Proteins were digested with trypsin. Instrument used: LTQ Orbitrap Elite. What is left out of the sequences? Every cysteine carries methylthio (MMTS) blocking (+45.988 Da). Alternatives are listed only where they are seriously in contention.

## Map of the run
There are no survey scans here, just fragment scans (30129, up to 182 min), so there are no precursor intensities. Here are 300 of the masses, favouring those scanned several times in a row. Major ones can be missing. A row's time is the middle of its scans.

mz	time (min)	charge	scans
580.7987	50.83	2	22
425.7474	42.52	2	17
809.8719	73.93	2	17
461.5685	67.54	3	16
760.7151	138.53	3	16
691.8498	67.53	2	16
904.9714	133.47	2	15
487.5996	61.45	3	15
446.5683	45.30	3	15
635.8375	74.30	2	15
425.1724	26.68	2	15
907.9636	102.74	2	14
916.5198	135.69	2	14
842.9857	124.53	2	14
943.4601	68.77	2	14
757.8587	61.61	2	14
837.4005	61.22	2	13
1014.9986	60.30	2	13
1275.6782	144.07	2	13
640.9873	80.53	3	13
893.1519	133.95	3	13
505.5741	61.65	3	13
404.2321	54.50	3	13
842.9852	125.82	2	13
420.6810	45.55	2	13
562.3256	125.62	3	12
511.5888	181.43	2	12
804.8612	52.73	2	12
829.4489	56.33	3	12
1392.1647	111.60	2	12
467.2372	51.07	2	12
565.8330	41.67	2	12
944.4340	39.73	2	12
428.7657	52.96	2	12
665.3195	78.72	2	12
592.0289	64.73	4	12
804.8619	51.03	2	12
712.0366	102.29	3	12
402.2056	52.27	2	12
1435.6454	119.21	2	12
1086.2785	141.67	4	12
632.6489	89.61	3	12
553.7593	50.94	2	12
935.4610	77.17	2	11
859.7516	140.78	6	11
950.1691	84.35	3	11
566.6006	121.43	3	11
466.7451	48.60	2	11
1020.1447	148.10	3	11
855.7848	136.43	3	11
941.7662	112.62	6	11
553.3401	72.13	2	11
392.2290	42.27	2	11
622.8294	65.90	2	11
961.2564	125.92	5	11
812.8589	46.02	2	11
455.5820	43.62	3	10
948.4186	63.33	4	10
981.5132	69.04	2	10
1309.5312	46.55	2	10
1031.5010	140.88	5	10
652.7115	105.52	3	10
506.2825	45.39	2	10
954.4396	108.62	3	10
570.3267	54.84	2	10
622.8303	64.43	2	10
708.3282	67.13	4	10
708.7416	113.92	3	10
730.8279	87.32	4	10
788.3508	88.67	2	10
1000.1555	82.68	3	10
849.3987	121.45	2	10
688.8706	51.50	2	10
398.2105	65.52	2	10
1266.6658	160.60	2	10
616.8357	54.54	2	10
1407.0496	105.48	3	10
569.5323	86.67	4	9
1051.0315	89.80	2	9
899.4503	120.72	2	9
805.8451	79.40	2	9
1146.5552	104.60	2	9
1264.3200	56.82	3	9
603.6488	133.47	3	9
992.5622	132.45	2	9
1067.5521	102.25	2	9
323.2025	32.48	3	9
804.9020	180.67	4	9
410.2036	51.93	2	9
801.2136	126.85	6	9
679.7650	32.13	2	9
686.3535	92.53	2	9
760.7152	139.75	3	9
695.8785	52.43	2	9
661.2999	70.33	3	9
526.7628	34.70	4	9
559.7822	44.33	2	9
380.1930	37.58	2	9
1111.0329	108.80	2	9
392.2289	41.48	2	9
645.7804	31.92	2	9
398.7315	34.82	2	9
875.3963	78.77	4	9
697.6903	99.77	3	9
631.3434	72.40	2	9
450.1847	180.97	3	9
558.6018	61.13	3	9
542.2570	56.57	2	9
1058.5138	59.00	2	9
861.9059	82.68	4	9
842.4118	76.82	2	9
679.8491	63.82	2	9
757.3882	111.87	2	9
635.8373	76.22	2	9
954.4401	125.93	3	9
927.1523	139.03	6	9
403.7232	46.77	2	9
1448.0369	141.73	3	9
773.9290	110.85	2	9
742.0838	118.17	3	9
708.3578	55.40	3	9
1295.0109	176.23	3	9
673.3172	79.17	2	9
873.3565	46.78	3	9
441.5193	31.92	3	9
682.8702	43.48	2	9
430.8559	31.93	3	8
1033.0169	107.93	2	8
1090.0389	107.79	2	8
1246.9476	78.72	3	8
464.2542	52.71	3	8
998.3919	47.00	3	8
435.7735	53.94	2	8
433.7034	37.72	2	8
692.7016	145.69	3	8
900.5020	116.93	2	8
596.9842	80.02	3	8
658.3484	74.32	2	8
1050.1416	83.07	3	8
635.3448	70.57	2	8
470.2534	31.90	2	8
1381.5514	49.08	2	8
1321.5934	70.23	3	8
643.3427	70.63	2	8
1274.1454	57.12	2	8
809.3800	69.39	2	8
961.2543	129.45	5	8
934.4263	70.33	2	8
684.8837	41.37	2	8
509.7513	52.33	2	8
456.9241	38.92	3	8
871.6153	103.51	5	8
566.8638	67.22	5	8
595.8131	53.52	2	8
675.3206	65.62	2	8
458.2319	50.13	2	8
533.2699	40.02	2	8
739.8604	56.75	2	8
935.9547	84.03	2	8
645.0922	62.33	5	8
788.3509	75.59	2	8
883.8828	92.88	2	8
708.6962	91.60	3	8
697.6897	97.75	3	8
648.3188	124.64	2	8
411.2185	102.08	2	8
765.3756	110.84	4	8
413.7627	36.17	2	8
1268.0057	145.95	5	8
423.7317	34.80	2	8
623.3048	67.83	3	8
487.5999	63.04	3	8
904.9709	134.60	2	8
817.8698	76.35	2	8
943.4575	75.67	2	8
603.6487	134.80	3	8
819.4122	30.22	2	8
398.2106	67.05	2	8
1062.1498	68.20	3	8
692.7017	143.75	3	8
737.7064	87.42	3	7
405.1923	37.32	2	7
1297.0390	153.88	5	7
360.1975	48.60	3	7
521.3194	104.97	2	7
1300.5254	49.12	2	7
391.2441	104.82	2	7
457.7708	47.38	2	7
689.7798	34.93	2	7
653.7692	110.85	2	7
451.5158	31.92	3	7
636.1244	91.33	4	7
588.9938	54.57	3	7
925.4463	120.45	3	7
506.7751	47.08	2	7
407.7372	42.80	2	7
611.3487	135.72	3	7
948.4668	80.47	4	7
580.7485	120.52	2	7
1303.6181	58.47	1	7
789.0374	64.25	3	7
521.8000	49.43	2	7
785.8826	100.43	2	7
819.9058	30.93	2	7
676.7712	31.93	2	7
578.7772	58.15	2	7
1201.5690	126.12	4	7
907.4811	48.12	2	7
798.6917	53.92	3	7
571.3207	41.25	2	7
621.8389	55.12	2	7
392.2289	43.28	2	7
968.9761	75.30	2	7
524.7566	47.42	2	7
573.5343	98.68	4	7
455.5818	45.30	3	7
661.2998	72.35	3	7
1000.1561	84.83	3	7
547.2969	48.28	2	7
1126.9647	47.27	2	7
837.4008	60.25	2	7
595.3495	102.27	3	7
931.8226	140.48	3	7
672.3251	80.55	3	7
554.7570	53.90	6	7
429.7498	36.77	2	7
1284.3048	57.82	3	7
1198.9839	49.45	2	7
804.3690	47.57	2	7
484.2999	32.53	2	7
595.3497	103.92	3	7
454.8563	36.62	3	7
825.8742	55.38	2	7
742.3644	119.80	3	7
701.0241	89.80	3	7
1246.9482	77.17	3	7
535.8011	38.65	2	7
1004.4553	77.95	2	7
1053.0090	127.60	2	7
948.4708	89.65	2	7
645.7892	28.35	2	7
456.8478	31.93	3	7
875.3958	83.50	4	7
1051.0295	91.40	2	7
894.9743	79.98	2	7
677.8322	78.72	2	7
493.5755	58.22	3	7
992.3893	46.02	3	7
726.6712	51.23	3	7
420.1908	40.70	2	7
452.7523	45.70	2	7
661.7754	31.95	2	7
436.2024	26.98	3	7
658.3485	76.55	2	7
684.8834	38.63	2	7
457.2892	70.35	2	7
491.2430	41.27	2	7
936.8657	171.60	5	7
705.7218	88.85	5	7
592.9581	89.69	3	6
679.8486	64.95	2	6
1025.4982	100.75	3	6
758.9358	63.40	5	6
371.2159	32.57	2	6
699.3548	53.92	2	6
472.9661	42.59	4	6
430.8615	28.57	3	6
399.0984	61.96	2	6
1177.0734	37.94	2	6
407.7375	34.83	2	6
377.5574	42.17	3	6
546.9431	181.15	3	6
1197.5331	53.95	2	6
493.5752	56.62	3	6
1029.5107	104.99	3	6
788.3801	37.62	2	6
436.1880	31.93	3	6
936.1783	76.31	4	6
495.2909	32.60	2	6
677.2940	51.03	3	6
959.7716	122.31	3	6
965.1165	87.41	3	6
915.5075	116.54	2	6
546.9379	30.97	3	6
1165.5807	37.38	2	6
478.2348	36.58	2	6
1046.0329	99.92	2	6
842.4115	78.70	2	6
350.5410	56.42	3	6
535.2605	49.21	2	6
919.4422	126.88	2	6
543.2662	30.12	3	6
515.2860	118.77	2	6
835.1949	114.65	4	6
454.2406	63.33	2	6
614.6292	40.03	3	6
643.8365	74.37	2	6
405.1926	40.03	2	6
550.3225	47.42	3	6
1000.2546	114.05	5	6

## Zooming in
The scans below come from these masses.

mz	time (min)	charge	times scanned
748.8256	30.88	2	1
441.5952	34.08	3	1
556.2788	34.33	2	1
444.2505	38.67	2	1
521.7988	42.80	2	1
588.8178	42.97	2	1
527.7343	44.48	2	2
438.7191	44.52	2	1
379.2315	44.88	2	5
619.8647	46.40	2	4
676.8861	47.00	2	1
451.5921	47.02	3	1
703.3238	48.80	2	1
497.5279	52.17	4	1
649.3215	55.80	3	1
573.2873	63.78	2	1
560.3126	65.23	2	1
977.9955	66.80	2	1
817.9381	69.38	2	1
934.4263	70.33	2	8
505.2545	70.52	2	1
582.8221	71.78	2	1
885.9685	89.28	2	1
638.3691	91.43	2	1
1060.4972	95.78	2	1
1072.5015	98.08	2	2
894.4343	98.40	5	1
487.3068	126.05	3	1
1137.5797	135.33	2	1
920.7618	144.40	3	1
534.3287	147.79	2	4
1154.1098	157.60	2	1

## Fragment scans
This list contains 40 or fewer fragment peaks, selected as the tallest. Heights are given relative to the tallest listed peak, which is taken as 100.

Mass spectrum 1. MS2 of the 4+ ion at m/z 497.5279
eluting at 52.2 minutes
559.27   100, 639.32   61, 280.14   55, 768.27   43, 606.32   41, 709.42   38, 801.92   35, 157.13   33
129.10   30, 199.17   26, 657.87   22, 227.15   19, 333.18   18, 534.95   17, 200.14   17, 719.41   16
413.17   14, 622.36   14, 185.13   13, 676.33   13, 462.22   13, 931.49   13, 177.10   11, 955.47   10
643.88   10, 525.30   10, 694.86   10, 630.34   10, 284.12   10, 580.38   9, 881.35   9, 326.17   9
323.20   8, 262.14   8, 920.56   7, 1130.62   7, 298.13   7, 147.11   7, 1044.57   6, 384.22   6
Likeliest peptide: AIAKPVEPPKPDAIPEADK picked at isotope +1
Probability correct: 99%
Alternative assignments: -
Fragment ions:
* 129.10 = y(1)-H2O
* 147.11 = y(1)
* 157.13 = a(2)
* 185.13 = b(2)
* 262.14 = y(2)
* 280.14 = y(5)²⁺
* 284.12 = int(PDA)
* 326.17 = int(PVE)
* 333.18 = y(3)
* 413.17 = int(PEAD)
* 462.22 = y(4)
* 534.95 = y(15)³⁺
* 559.27 = y(5)
* 580.38 = b(6)
* 606.32 = int(PPKPDA)
* 622.36 = b(12)²⁺
* 630.34 = y(12)-H2O²⁺
* 657.87 = b(13)²⁺
* 694.86 = y(13)-H2O²⁺
* 709.42 = b(7)
* 801.92 = y(15)²⁺
* 955.47 = y(9)

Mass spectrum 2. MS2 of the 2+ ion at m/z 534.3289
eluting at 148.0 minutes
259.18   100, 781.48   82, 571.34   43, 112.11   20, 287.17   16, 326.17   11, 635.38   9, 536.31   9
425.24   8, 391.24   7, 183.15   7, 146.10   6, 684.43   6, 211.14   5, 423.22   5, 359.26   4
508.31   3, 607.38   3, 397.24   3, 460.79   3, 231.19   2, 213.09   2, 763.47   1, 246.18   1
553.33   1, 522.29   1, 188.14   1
Likeliest peptide: [+26.0157]-FLPLPDLVK
Probability correct: 55%
Alternative assignments: -
Fragment ions:
* 146.10 = a(1)
* 183.15 = int(LP-CO)
* 211.14 = int(LP)
* 213.09 = int(PD)
* 246.18 = y(2)
* 259.18 = a(2)
* 287.17 = b(2)
* 326.17 = int(LPD)
* 359.26 = y(3)
* 391.24 = y(7)²⁺
* 423.22 = int(PLPD)
* 425.24 = int(PDLV)
* 536.31 = int(PLPDL)
* 553.33 = y(5)-H2O
* 571.34 = y(5)
* 635.38 = int(PLPDLV)
* 684.43 = y(6)
* 763.47 = y(7)-H2O
* 781.48 = y(7)

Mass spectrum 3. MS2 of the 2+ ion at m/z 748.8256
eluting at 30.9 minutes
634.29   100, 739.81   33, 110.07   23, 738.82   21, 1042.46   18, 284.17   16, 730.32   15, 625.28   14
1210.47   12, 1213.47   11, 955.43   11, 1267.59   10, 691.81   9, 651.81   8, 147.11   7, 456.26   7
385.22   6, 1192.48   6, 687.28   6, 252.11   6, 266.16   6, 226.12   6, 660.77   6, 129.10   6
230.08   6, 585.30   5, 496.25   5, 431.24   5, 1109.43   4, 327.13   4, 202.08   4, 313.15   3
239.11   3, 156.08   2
Likeliest peptide: NDPQSHEEEFHK
Probability correct: 99%
Alternative assignments: -
Fragment ions:
* 110.07 = immonium H
* 129.10 = y(1)-H2O
* 147.11 = y(1)
* 202.08 = a(2)
* 226.12 = int(PQ)
* 230.08 = b(2)
* 266.16 = y(2)-H2O
* 284.17 = y(2)
* 313.15 = int(PQS)
* 327.13 = b(3)
* 431.24 = y(3)
* 625.28 = y(10)-H2O²⁺
* 634.29 = y(10)²⁺
* 691.81 = y(11)²⁺
* 739.81 = precursor-H2O²⁺
* 955.43 = y(7)
* 1042.46 = y(8)
* 1213.47 = b(10)

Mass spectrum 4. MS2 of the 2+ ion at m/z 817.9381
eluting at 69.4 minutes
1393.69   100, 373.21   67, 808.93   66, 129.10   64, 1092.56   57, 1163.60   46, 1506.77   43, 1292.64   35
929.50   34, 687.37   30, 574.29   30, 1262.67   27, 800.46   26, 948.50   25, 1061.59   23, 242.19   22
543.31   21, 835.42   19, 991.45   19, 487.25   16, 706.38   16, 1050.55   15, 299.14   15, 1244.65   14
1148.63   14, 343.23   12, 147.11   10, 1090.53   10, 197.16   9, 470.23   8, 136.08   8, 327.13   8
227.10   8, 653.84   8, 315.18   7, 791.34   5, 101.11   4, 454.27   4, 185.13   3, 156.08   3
Likeliest peptide: KLTEAYEILSNPEK
Probability correct: 99%
Alternative assignments: -
Fragment ions:
* 101.11 = a(1)
* 129.10 = y(1)-H2O
* 136.08 = immonium Y
* 147.11 = y(1)
* 227.10 = int(PE)
* 242.19 = b(2)
* 343.23 = b(3)
* 373.21 = y(3)
* 454.27 = b(4)-H2O
* 470.23 = y(4)-NH3
* 487.25 = y(4)
* 574.29 = y(5)
* 687.37 = y(6)
* 706.38 = b(6)
* 800.46 = y(7)
* 808.93 = precursor-H2O²⁺
* 835.42 = b(7)
* 929.50 = y(8)
* 948.50 = b(8)
* 1061.59 = b(9)
* 1092.56 = y(9)
* 1148.63 = b(10)
* 1163.60 = y(10)
* 1244.65 = b(11)-H2O
* 1262.67 = b(11)
* 1292.64 = y(11)
* 1393.69 = y(12)
* 1506.77 = y(13)

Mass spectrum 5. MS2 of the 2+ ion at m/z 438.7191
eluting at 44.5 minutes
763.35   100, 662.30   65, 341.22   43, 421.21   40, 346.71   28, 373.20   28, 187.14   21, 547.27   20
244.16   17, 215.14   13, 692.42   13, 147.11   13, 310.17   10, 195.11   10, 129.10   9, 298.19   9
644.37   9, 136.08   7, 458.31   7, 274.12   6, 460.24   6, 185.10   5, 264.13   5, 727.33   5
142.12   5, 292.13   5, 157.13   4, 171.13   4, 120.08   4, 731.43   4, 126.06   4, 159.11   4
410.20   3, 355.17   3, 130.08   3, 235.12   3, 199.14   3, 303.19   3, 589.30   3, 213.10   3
Likeliest peptide: ITDSSPEK
Probability correct: 99%
Alternative assignments: -
Fragment ions:
* 187.14 = a(2)
* 215.14 = b(2)
* 373.20 = y(3)
* 460.24 = y(4)
* 547.27 = y(5)
* 662.30 = y(6)
* 763.35 = y(7)

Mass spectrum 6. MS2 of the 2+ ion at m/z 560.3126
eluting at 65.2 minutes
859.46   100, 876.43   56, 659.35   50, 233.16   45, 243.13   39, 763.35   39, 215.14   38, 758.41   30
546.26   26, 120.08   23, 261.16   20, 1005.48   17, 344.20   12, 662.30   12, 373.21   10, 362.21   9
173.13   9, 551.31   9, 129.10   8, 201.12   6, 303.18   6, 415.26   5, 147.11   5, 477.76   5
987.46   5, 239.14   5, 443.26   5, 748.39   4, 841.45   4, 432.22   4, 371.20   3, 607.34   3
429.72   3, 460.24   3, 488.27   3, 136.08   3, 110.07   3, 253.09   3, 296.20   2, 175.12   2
Likeliest peptide: FLTVINEQR
Probability correct: 99%
Alternative assignments: -
Fragment ions:
* 120.08 = immonium F
* 173.13 = int(TV-CO)
* 175.12 = y(1)
* 201.12 = int(TV)
* 215.14 = int(LT)
* 233.16 = a(2)
* 261.16 = b(2)
* 303.18 = y(2)
* 344.20 = b(3)-H2O
* 362.21 = b(3)
* 432.22 = y(3)
* 443.26 = b(4)-H2O
* 546.26 = y(4)
* 551.31 = precursor-H2O²⁺
* 659.35 = y(5)
* 758.41 = y(6)
* 841.45 = y(7)-H2O
* 859.46 = y(7)

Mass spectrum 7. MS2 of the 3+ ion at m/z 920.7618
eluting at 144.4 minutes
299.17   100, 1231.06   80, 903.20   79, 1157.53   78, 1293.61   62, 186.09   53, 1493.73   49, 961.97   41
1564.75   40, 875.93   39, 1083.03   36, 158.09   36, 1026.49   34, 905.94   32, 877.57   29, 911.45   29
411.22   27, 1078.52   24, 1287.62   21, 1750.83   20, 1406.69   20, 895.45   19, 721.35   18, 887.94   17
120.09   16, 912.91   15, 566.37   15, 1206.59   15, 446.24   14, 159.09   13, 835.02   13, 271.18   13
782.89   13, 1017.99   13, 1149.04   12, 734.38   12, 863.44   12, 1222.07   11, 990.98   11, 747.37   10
Likeliest peptide: NALFCLETAWASISQSQESHVYTK picked at isotope +1
Probability correct: 99%
Alternative assignments: -
Fragment ions:
* 158.09 = a(2)
* 159.09 = immonium W
* 186.09 = b(2)
* 271.18 = a(3)
* 299.17 = b(3)
* 411.22 = y(3)
* 446.24 = b(4)
* 734.38 = y(6)
* 747.37 = y(13)²⁺
* 782.89 = y(14)²⁺
* 863.44 = y(7)
* 875.93 = y(15)²⁺
* 911.45 = y(16)²⁺
* 961.97 = y(17)²⁺
* 1017.99 = y(18)-NH3²⁺
* 1026.49 = y(18)²⁺
* 1078.52 = y(9)
* 1083.03 = y(19)²⁺
* 1157.53 = y(20)²⁺
* 1206.59 = y(10)
* 1222.07 = y(21)-H2O²⁺
* 1231.06 = y(21)²⁺
* 1287.62 = y(22)²⁺
* 1293.61 = y(11)
* 1406.69 = y(12)
* 1493.73 = y(13)
* 1564.75 = y(14)
* 1750.83 = y(15)

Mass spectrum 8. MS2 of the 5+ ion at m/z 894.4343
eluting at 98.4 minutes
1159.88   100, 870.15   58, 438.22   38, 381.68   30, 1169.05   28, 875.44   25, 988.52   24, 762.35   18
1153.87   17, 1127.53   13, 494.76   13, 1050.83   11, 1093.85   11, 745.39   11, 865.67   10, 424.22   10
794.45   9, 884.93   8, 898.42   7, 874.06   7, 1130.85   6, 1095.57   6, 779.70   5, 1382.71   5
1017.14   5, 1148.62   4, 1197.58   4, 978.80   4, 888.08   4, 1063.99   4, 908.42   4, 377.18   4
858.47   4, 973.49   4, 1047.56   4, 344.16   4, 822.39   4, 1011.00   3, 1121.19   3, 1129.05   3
Likeliest peptide: HSHSVVDILPTETDSSIQMMHVTEKPDVSYQDIGGLDQQK picked at isotope +3
Probability correct: 90%
Alternative assignments: -
Fragment ions:
* 381.68 = b(7)²⁺
* 438.22 = b(8)²⁺
* 494.76 = b(9)²⁺
* 745.39 = y(7)
* 762.35 = b(7)
* 858.47 = y(8)
* 875.44 = b(8)
* 973.49 = y(9)
* 978.80 = y(26)³⁺
* 988.52 = b(9)
* 1011.00 = y(18)²⁺
* 1017.14 = y(27)³⁺
* 1050.83 = y(28)³⁺
* 1093.85 = y(29)³⁺
* 1127.53 = y(30)³⁺
* 1129.05 = y(20)²⁺
* 1159.88 = y(31)³⁺
* 1197.58 = y(32)³⁺

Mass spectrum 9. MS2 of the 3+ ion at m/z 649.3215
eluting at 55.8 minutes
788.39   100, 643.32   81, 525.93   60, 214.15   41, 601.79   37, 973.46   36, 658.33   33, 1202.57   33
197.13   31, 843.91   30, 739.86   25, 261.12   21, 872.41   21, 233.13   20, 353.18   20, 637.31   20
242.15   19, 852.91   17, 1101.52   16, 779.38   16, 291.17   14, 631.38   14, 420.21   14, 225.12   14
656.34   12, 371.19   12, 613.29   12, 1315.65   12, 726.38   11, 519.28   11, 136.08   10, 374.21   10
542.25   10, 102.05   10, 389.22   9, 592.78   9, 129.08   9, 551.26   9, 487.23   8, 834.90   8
Likeliest peptide: QIEPYLTQTSEQVE[-18.0106]GNK
Probability correct: 60%
Alternative assignments: QIEPYLTQTSE[-18.0106]QVEGNK (15%); QIEPYLTQTS[-18.0106]EQVEGNK (10%)
Fragment ions, assuming the first:
* 102.05 = immonium E
* 136.08 = immonium Y
* 214.15 = a(2)
* 225.12 = b(2)-NH3
* 233.13 = int(PY-CO)
* 242.15 = b(2)
* 261.12 = int(PY)
* 353.18 = b(3)-H2O
* 371.19 = b(3)
* 374.21 = int(PYL)
* 487.23 = y(9)²⁺
* 525.93 = y(14)³⁺
* 542.25 = y(10)-H2O²⁺
* 551.26 = y(10)²⁺
* 592.78 = y(11)-H2O²⁺
* 601.79 = y(11)²⁺
* 613.29 = b(5)-H2O
* 643.32 = precursor-H2O³⁺
* 656.34 = y(6)
* 658.33 = y(12)²⁺
* 726.38 = b(6)-H2O
* 739.86 = y(13)²⁺
* 779.38 = y(14)-H2O²⁺
* 788.39 = y(14)²⁺
* 843.91 = y(15)-H2O²⁺
* 852.91 = y(15)²⁺
* 872.41 = y(8)
* 973.46 = y(9)
* 1101.52 = y(10)
* 1202.57 = y(11)
* 1315.65 = y(12)

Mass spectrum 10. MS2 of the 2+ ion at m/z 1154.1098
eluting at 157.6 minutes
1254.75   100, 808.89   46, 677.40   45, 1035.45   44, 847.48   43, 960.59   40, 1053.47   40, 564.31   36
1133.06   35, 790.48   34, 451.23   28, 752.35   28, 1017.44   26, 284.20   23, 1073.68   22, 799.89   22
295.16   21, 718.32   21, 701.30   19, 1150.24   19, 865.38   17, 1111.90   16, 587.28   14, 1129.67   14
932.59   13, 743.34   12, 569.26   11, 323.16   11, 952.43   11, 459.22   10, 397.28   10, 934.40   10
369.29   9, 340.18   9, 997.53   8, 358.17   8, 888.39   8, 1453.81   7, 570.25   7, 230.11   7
Likeliest peptide: QTQTQMFSTPPQQLILGIIY
Probability correct: 99%
Alternative assignments: -
Fragment ions:
* 230.11 = b(2)
* 284.20 = int(ILG)
* 295.16 = y(2)
* 358.17 = b(3)
* 397.28 = int(LILG)
* 451.23 = int(PPQQ)
* 459.22 = b(4)
* 564.31 = int(PPQQL)
* 569.26 = b(5)-H2O
* 570.25 = b(5)-NH3
* 587.28 = b(5)
* 677.40 = int(PPQQLI)
* 701.30 = b(6)-NH3
* 718.32 = b(6)
* 865.38 = b(7)
* 932.59 = y(8)
* 934.40 = b(8)-H2O
* 952.43 = b(8)
* 1035.45 = b(9)-H2O
* 1053.47 = b(9)
* 1254.75 = y(11)

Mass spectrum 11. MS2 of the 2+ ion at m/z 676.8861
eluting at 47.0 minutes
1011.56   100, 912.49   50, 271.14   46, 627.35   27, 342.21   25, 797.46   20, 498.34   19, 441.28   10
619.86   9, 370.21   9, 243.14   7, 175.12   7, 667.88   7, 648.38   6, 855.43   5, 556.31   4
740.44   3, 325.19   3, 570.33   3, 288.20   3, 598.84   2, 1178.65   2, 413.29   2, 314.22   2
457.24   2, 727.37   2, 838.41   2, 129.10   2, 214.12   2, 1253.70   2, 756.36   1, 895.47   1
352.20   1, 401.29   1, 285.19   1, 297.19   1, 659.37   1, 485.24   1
Likeliest peptide: VK[+114.0429]VDGNQPLIR
Probability correct: 70%
Alternative assignments: -
Fragment ions:
* 175.12 = y(1)
* 288.20 = y(2)
* 314.22 = a(2)
* 325.19 = b(2)-NH3
* 342.21 = b(2)
* 401.29 = y(3)
* 413.29 = a(3)
* 441.28 = b(3)
* 457.24 = int(K[+114.0429]VD)
* 498.34 = y(4)
* 556.31 = b(4)
* 627.35 = y(10)²⁺
* 667.88 = precursor-H2O²⁺
* 727.37 = b(6)
* 740.44 = y(6)
* 797.46 = y(7)
* 838.41 = b(7)-NH3
* 855.43 = b(7)
* 895.47 = y(8)-NH3
* 912.49 = y(8)
* 1011.56 = y(9)
* 1178.65 = b(10)
* 1253.70 = y(10)

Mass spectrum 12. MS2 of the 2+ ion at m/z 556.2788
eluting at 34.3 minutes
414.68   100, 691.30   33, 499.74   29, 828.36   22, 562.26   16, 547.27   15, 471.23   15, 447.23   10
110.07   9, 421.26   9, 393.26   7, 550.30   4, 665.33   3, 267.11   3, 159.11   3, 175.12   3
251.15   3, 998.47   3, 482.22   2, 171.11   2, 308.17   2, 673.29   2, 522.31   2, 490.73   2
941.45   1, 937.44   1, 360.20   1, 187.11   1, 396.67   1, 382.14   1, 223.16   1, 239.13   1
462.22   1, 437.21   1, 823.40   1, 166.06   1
Likeliest peptide: LGIHEDSANR
Probability correct: 99%
Alternative assignments: -
Fragment ions:
* 110.07 = immonium H
* 171.11 = b(2)
* 175.12 = y(1)
* 223.16 = int(IH-CO)
* 251.15 = int(IH)
* 308.17 = int(GIH)
* 360.20 = y(3)
* 382.14 = int(HED)
* 393.26 = a(4)
* 414.68 = y(7)²⁺
* 421.26 = b(4)
* 447.23 = y(4)
* 462.22 = y(8)-H2O²⁺
* 471.23 = y(8)²⁺
* 490.73 = y(9)-H2O²⁺
* 499.74 = y(9)²⁺
* 522.31 = a(5)
* 547.27 = precursor-H2O²⁺
* 550.30 = b(5)
* 562.26 = y(5)
* 665.33 = b(6)
* 673.29 = y(6)-H2O
* 691.30 = y(6)
* 823.40 = b(8)
* 828.36 = y(7)
* 937.44 = b(9)
* 941.45 = y(8)
* 998.47 = y(9)

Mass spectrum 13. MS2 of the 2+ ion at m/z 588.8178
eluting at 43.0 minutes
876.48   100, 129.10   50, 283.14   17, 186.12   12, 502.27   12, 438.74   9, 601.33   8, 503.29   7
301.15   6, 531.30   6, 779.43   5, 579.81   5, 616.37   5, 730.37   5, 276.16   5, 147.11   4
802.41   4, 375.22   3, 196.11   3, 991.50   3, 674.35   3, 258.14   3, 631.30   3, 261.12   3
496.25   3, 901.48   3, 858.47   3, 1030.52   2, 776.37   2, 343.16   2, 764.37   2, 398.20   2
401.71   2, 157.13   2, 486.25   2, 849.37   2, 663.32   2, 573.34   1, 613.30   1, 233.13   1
Likeliest peptide: DGKPYIQVEK
Probability correct: 99%
Alternative assignments: -
Fragment ions:
* 129.10 = y(1)-H2O
* 147.11 = y(1)
* 186.12 = int(GK)
* 233.13 = int(PY-CO)
* 258.14 = y(2)-H2O
* 261.12 = int(PY)
* 276.16 = y(2)
* 283.14 = b(3)-H2O
* 301.15 = b(3)
* 375.22 = y(3)
* 398.20 = b(4)
* 401.71 = b(7)²⁺
* 438.74 = y(7)²⁺
* 486.25 = y(4)-NH3
* 503.29 = y(4)
* 531.30 = y(9)²⁺
* 579.81 = precursor-H2O²⁺
* 601.33 = int(PYIQV)
* 616.37 = y(5)
* 674.35 = b(6)
* 730.37 = int(PYIQVE)
* 779.43 = y(6)
* 802.41 = b(7)
* 858.47 = y(7)-H2O
* 876.48 = y(7)
* 901.48 = b(8)
* 1030.52 = b(9)

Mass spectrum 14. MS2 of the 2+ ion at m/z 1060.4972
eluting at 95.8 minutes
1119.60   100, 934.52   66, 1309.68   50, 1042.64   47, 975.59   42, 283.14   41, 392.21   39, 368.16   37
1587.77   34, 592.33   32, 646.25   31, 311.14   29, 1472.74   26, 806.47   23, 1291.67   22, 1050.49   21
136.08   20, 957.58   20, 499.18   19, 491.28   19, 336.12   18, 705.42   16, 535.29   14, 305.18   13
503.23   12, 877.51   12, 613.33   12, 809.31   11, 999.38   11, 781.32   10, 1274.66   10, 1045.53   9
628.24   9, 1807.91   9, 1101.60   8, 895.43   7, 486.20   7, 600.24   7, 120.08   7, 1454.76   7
Likeliest peptide: GHYFDYWGQGTTLTVSSAK picked at isotope +2
Probability correct: 50%
Alternative assignments: GHYFDYWGQ[+0.9840]GTTLTVSSAK picked at isotope +1 (35%)
Fragment ions, assuming the first:
* 120.08 = immonium F
* 136.08 = immonium Y
* 305.18 = y(3)
* 392.21 = y(4)
* 491.28 = y(5)
* 592.33 = y(6)
* 705.42 = y(7)
* 806.47 = y(8)
* 1050.49 = precursor-H2O²⁺

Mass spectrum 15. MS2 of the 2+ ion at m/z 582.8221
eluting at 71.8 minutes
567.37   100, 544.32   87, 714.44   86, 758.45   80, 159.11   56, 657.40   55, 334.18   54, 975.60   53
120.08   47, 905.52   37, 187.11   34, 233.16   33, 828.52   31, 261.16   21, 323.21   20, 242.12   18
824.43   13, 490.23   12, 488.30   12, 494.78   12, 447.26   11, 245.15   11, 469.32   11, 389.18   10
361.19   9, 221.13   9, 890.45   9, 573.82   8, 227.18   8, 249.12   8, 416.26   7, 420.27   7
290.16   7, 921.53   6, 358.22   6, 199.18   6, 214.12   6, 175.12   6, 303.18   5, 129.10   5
Likeliest peptide: TGTFTIGALQR
Probability correct: 99%
Alternative assignments: -
Fragment ions:
* 120.08 = immonium F
* 175.12 = y(1)
* 303.18 = y(2)
* 389.18 = b(4)-H2O
* 416.26 = y(3)
* 490.23 = b(5)-H2O
* 494.78 = y(9)-H2O²⁺
* 544.32 = y(5)
* 573.82 = precursor-H2O²⁺
* 657.40 = y(6)
* 758.45 = y(7)
* 905.52 = y(8)

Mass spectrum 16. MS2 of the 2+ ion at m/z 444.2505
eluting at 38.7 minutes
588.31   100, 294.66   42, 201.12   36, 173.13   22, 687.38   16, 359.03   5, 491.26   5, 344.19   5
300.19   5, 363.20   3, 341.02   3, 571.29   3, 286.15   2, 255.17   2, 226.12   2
Likeliest peptide: SLVPQTSR
Probability correct: 99%
Alternative assignments: -
Fragment ions:
* 173.13 = a(2)
* 201.12 = b(2)
* 226.12 = int(PQ)
* 286.15 = y(5)-NH3²⁺
* 294.66 = y(5)²⁺
* 300.19 = b(3)
* 344.19 = y(6)²⁺
* 363.20 = y(3)
* 491.26 = y(4)
* 571.29 = y(5)-NH3
* 588.31 = y(5)
* 687.38 = y(6)

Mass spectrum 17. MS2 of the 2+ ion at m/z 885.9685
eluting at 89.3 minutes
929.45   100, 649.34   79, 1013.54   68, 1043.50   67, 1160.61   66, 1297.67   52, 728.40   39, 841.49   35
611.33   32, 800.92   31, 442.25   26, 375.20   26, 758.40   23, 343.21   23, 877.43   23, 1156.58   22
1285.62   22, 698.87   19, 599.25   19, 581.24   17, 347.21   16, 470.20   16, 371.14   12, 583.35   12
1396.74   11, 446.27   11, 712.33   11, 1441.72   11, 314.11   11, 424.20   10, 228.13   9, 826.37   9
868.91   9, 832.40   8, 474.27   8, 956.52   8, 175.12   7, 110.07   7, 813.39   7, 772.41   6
Likeliest peptide: AVGFVHFGDLPGQTVAR
Probability correct: 99%
Alternative assignments: -
Fragment ions:
* 110.07 = immonium H
* 228.13 = b(3)
* 347.21 = a(4)
* 375.20 = b(4)
* 446.27 = y(4)
* 474.27 = b(5)
* 611.33 = b(6)
* 649.34 = y(12)²⁺
* 698.87 = y(13)²⁺
* 728.40 = y(7)
* 758.40 = b(7)
* 772.41 = y(14)²⁺
* 800.92 = y(15)²⁺
* 841.49 = y(8)
* 956.52 = y(9)
* 1013.54 = y(10)
* 1160.61 = y(11)
* 1297.67 = y(12)
* 1396.74 = y(13)

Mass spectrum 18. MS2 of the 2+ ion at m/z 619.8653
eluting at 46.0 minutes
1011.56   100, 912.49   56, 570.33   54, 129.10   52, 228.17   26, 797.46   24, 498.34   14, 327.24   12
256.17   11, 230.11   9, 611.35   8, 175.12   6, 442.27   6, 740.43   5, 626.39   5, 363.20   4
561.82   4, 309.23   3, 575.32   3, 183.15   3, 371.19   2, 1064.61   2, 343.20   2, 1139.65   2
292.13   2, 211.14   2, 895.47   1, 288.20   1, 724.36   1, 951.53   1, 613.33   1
Likeliest peptide: VKVDGNQPLIR
Probability correct: 99%
Alternative assignments: -
Fragment ions:
* 175.12 = y(1)
* 211.14 = b(2)-NH3
* 228.17 = b(2)
* 288.20 = y(2)
* 309.23 = b(3)-H2O
* 327.24 = b(3)
* 343.20 = int(KVD)
* 371.19 = b(7)²⁺
* 442.27 = b(4)
* 498.34 = y(4)
* 561.82 = y(10)-NH3²⁺
* 570.33 = y(10)²⁺
* 611.35 = precursor-NH3²⁺
* 613.33 = b(6)
* 626.39 = y(5)
* 724.36 = b(7)-NH3
* 797.46 = y(7)
* 895.47 = y(8)-NH3
* 912.49 = y(8)
* 951.53 = b(9)
* 1011.56 = y(9)
* 1064.61 = b(10)
* 1139.65 = y(10)

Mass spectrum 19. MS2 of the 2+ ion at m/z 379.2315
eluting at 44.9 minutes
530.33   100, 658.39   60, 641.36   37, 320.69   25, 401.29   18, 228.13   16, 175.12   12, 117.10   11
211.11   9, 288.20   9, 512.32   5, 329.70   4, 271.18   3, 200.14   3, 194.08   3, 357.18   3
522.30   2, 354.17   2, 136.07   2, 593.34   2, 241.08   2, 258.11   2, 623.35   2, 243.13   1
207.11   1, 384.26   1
Likeliest peptide: GLGELLR
Probability correct: 90%
Alternative assignments: -
Fragment ions:
* 175.12 = y(1)
* 200.14 = a(3)
* 228.13 = b(3)
* 243.13 = int(EL)
* 271.18 = y(2)-NH3
* 288.20 = y(2)
* 357.18 = b(4)
* 384.26 = y(3)-NH3
* 401.29 = y(3)
* 512.32 = y(4)-H2O
* 530.33 = y(4)

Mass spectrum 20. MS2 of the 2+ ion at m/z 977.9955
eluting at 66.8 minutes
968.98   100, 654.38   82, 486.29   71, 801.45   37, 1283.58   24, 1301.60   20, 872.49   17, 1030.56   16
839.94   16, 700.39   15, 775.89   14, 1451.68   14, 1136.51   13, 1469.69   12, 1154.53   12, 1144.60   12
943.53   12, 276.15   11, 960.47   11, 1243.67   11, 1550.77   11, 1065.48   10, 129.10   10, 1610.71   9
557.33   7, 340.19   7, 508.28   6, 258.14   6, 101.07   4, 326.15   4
Likeliest peptide: EFKCRVNSAAFPAPIEK picked at isotope +2
Probability correct: 99%
Alternative assignments: -
Fragment ions:
* 129.10 = y(1)-H2O
* 258.14 = y(2)-H2O
* 276.15 = y(2)
* 340.19 = int(PIE)
* 486.29 = y(4)
* 508.28 = int(PAPIE)
* 557.33 = y(5)
* 654.38 = y(6)
* 700.39 = y(13)²⁺
* 801.45 = y(7)
* 872.49 = y(8)
* 943.53 = y(9)
* 1030.56 = y(10)
* 1144.60 = y(11)
* 1243.67 = y(12)

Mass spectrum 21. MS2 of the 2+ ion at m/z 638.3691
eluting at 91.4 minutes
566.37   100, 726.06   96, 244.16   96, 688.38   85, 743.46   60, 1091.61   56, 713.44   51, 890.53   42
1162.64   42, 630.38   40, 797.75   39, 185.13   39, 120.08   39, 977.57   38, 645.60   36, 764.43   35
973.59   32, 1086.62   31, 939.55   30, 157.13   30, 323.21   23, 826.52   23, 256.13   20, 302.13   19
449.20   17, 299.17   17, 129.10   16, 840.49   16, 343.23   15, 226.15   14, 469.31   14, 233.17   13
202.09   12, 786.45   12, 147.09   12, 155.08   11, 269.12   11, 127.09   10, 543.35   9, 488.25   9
Likeliest peptide: IANSFLSTVVPK
Probability correct: 99%
Alternative assignments: -
Fragment ions:
* 120.08 = immonium F
* 129.10 = y(1)-H2O
* 185.13 = b(2)
* 244.16 = y(2)
* 299.17 = b(3)
* 343.23 = y(3)
* 543.35 = y(5)
* 630.38 = y(6)
* 743.46 = y(7)
* 890.53 = y(8)
* 977.57 = y(9)
* 1091.61 = y(10)
* 1162.64 = y(11)

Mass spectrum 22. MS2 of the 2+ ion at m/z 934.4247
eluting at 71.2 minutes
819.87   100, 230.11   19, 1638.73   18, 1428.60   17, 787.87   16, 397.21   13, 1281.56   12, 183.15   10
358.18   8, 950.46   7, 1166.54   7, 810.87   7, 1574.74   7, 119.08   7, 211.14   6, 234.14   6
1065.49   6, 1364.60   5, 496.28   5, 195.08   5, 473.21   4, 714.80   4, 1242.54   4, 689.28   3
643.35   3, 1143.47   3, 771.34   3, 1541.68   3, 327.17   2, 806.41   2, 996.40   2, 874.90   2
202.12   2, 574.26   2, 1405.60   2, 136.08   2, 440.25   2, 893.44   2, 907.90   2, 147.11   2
Likeliest peptide: no peptide assigned

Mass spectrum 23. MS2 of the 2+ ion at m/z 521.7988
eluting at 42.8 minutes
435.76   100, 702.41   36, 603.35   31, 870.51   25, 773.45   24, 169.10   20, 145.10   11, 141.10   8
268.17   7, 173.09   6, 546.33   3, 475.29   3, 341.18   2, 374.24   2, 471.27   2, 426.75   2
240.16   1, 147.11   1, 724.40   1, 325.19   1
Likeliest peptide: TAPAVGATGGLK
Probability correct: 99%
Alternative assignments: -
Fragment ions:
* 141.10 = int(AP-CO)
* 145.10 = a(2)
* 147.11 = y(1)
* 169.10 = int(AP)
* 173.09 = b(2)
* 268.17 = int(PAV)
* 325.19 = int(PAVG)
* 341.18 = b(4)
* 374.24 = y(4)
* 426.75 = y(10)-H2O²⁺
* 435.76 = y(10)²⁺
* 471.27 = y(11)²⁺
* 475.29 = y(5)
* 546.33 = y(6)
* 603.35 = y(7)
* 702.41 = y(8)
* 773.45 = y(9)
* 870.51 = y(10)

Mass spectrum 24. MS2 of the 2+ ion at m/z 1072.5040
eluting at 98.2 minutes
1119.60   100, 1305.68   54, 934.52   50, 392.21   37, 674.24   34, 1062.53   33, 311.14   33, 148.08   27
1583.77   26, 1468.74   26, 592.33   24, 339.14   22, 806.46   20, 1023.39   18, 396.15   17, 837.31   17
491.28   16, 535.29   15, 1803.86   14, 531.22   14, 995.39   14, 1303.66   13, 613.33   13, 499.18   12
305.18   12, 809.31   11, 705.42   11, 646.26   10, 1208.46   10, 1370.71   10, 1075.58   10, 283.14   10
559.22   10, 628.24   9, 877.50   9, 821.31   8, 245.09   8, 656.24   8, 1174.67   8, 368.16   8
Likeliest peptide: [+26.0157]-GHYFDYWGQGTTLTVSSAK
Probability correct: 50%
Alternative assignments: -
Fragment ions:
* 305.18 = y(3)
* 392.21 = y(4)
* 491.28 = y(5)
* 592.33 = y(6)
* 646.26 = b(5)
* 705.42 = y(7)
* 806.46 = y(8)
* 809.31 = b(6)
* 995.39 = b(7)

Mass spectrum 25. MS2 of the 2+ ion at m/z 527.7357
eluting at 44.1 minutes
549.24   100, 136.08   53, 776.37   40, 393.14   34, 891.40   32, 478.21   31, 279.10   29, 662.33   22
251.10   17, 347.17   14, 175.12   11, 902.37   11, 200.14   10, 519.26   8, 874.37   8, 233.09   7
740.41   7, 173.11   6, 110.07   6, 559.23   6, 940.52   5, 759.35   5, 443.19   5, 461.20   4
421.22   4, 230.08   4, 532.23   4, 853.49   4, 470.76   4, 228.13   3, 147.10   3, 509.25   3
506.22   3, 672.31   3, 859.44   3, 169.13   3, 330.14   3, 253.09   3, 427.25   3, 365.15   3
Likeliest peptide: YDNIAMGDR
Probability correct: 99%
Alternative assignments: -
Fragment ions:
* 136.08 = immonium Y
* 175.12 = y(1)
* 200.14 = int(NI-CO)
* 228.13 = int(NI)
* 251.10 = a(2)
* 279.10 = b(2)
* 330.14 = y(3)-NH3
* 347.17 = y(3)
* 365.15 = a(3)
* 393.14 = b(3)
* 478.21 = y(4)
* 506.22 = b(4)
* 549.24 = y(5)
* 662.33 = y(6)
* 759.35 = y(7)-NH3
* 776.37 = y(7)
* 874.37 = y(8)-NH3
* 891.40 = y(8)

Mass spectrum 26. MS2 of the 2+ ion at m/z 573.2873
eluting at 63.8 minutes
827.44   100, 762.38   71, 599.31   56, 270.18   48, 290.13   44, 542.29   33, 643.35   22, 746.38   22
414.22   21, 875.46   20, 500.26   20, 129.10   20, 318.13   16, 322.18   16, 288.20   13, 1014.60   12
Likeliest peptide: MWPSPNGSIR picked at isotope +1
Probability correct: 50%
Alternative assignments: -
Fragment ions:
* 288.20 = y(2)
* 290.13 = a(2)
* 318.13 = b(2)
* 322.18 = y(6)²⁺
* 414.22 = y(8)²⁺
* 643.35 = y(6)
* 827.44 = y(8)

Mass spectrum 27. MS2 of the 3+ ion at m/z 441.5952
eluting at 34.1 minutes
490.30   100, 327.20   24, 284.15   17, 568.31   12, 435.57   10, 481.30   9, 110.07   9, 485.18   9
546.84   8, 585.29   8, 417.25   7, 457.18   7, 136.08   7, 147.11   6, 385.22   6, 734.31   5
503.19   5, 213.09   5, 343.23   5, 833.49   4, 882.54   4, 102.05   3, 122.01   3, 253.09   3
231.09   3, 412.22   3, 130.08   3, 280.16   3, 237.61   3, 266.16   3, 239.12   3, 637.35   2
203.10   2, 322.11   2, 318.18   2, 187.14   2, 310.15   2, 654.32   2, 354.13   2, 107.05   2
Likeliest peptide: ETLPGEKPKPVK
Probability correct: 90%
Alternative assignments: -
Fragment ions:
* 102.05 = a(1)
* 213.09 = b(2)-H2O
* 327.20 = y(9)³⁺
* 343.23 = y(3)
* 412.22 = int(PGEK)
* 481.30 = y(9)-H2O²⁺
* 490.30 = y(9)²⁺
* 546.84 = y(10)²⁺
* 882.54 = y(8)

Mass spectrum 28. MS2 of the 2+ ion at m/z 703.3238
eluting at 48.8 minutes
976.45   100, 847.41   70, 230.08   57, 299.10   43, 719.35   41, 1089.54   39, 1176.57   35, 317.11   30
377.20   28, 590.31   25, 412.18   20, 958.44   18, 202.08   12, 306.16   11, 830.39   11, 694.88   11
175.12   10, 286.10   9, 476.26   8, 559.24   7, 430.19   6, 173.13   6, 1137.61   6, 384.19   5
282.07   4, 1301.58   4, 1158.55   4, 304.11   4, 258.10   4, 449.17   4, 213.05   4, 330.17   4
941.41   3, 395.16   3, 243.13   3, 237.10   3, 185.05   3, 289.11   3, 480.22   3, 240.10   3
Likeliest peptide: NDSLEQENVAMR
Probability correct: 99%
Alternative assignments: -
Fragment ions:
* 202.08 = a(2)
* 213.05 = b(2)-NH3
* 230.08 = b(2)
* 243.13 = int(LE)
* 289.11 = a(3)
* 299.10 = b(3)-H2O
* 306.16 = y(2)
* 317.11 = b(3)
* 330.17 = int(SLE)
* 377.20 = y(3)
* 412.18 = b(4)-H2O
* 430.19 = b(4)
* 476.26 = y(4)
* 480.22 = y(8)-NH3²⁺
* 559.24 = b(5)
* 590.31 = y(5)
* 719.35 = y(6)
* 830.39 = y(7)-NH3
* 847.41 = y(7)
* 958.44 = y(8)-H2O
* 976.45 = y(8)
* 1089.54 = y(9)
* 1158.55 = y(10)-H2O
* 1176.57 = y(10)

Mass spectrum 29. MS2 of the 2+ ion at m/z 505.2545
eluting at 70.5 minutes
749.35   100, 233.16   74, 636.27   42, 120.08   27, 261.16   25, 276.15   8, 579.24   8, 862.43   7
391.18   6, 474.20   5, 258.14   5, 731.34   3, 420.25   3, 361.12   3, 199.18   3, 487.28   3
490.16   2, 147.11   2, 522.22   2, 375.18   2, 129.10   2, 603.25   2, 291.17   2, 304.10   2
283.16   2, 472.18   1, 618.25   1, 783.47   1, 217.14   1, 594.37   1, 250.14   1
Likeliest peptide: FILGGMDEK
Probability correct: 99%
Alternative assignments: -
Fragment ions:
* 120.08 = immonium F
* 129.10 = y(1)-H2O
* 147.11 = y(1)
* 233.16 = a(2)
* 258.14 = y(2)-H2O
* 261.16 = b(2)
* 276.15 = y(2)
* 304.10 = int(GMD)
* 361.12 = int(GGMD)
* 391.18 = y(3)
* 522.22 = y(4)
* 579.24 = y(5)
* 618.25 = y(6)-H2O
* 636.27 = y(6)
* 731.34 = y(7)-H2O
* 749.35 = y(7)
* 862.43 = y(8)

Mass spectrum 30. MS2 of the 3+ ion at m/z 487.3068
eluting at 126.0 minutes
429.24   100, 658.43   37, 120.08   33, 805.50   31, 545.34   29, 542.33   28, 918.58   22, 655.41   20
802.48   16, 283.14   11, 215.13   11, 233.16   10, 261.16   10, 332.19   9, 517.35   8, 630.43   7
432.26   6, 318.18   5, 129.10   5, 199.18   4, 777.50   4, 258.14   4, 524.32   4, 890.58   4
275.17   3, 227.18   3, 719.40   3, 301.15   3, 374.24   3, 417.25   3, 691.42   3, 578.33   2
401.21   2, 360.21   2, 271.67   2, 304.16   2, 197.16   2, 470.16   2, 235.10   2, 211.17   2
Likeliest peptide: KVGFLLFLLPGQK
Probability correct: 99%
Alternative assignments: -
Fragment ions:
* 120.08 = immonium F
* 199.18 = int(LL-CO)
* 215.13 = y(4)²⁺
* 227.18 = int(LL)
* 233.16 = int(FL-CO)
* 258.14 = y(2)-NH3
* 261.16 = int(FL)
* 271.67 = y(5)²⁺
* 275.17 = y(2)
* 283.14 = int(PGQ)
* 304.16 = int(VGF)
* 318.18 = int(GFL)
* 332.19 = y(3)
* 374.24 = int(FLL)
* 417.25 = int(VGFL)
* 429.24 = y(4)
* 432.26 = b(4)
* 517.35 = a(5)
* 542.33 = y(5)
* 545.34 = b(5)
* 630.43 = a(6)
* 655.41 = y(6)
* 658.43 = b(6)
* 777.50 = a(7)
* 802.48 = y(7)
* 805.50 = b(7)
* 890.58 = a(8)
* 918.58 = b(8)

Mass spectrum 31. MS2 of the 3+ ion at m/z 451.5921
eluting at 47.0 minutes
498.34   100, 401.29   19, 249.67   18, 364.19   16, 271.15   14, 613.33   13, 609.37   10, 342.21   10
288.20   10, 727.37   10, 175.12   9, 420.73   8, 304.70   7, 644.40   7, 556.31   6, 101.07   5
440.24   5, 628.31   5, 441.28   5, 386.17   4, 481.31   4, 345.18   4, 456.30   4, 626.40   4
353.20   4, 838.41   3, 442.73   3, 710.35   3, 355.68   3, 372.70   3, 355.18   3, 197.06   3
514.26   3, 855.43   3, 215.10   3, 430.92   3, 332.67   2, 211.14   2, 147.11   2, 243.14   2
Likeliest peptide: VK[+114.0429]VDGNQPLIR
Probability correct: 40%
Alternative assignments: -
Fragment ions:
* 101.07 = immonium Q
* 175.12 = y(1)
* 211.14 = int(PL)
* 215.10 = int(VD)
* 249.67 = y(4)²⁺
* 288.20 = y(2)
* 342.21 = b(2)
* 355.18 = b(6)-H2O²⁺
* 355.68 = b(6)-NH3²⁺
* 364.19 = b(6)²⁺
* 386.17 = int(VDGN)
* 401.29 = y(3)
* 441.28 = b(3)
* 481.31 = y(4)-NH3
* 498.34 = y(4)
* 556.31 = b(4)
* 609.37 = y(5)-NH3
* 613.33 = b(5)
* 626.40 = y(5)
* 710.35 = b(6)-NH3
* 727.37 = b(6)
* 838.41 = b(7)-NH3
* 855.43 = b(7)

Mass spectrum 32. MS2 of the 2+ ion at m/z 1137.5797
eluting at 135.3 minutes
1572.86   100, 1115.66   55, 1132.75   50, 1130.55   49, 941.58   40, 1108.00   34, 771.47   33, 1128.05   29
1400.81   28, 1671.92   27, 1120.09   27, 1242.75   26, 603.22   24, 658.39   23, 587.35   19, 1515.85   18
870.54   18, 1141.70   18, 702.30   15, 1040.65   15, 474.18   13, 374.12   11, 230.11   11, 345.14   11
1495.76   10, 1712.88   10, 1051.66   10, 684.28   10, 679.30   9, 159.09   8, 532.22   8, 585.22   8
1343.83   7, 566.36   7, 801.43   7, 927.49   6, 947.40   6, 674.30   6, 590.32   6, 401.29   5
Likeliest peptide: TQDEEVGDGTTTVAVLAGELLR
Probability correct: 99%
Alternative assignments: -
Fragment ions:
* 230.11 = b(2)
* 345.14 = b(3)
* 374.12 = int(DEE)
* 401.29 = y(3)
* 474.18 = b(4)
* 585.22 = b(5)-H2O
* 587.35 = y(5)
* 603.22 = b(5)
* 658.39 = y(6)
* 674.30 = a(6)
* 684.28 = b(6)-H2O
* 702.30 = b(6)
* 771.47 = y(7)
* 870.54 = y(8)
* 941.58 = y(9)
* 1040.65 = y(10)
* 1141.70 = y(11)
* 1242.75 = y(12)
* 1400.81 = y(14)
* 1515.85 = y(15)
* 1572.86 = y(16)
* 1671.92 = y(17)

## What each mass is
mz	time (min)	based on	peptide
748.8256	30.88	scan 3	NDPQSHEEEFHK
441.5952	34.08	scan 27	ETLPGEKPKPVK
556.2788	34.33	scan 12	LGIHEDSANR
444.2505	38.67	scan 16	SLVPQTSR
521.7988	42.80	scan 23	TAPAVGATGGLK
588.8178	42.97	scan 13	DGKPYIQVEK
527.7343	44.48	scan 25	YDNIAMGDR
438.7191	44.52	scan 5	ITDSSPEK
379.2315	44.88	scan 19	GLGELLR
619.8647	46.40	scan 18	VKVDGNQPLIR
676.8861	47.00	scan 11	VK[+114.0429]VDGNQPLIR (uncertain)
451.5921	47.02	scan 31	VK[+114.0429]VDGNQPLIR (only a guess)
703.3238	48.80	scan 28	NDSLEQENVAMR
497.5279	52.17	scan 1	AIAKPVEPPKPDAIPEADK picked at isotope +1
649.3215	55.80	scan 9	QIEPYLTQTSEQVE[-18.0106]GNK (site uncertain)
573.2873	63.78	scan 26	MWPSPNGSIR picked at isotope +1 (uncertain)
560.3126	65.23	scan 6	FLTVINEQR
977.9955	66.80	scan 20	EFKCRVNSAAFPAPIEK picked at isotope +2
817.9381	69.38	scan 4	KLTEAYEILSNPEK
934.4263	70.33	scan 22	not assigned
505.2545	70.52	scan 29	FILGGMDEK
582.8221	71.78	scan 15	TGTFTIGALQR
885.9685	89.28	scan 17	AVGFVHFGDLPGQTVAR
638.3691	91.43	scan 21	IANSFLSTVVPK
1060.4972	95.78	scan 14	GHYFDYWGQGTTLTVSSAK picked at isotope +2 (uncertain)
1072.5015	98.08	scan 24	[+26.0157]-GHYFDYWGQGTTLTVSSAK (only a guess)
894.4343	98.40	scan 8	HSHSVVDILPTETDSSIQMMHVTEKPDVSYQDIGGLDQQK picked at isotope +3
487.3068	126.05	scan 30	KVGFLLFLLPGQK
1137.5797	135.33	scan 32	TQDEEVGDGTTTVAVLAGELLR
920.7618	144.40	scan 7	NALFCLETAWASISQSQESHVYTK picked at isotope +1
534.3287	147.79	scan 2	[+26.0157]-FLPLPDLVK (uncertain)
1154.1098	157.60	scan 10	QTQTQMFSTPPQQLILGIIY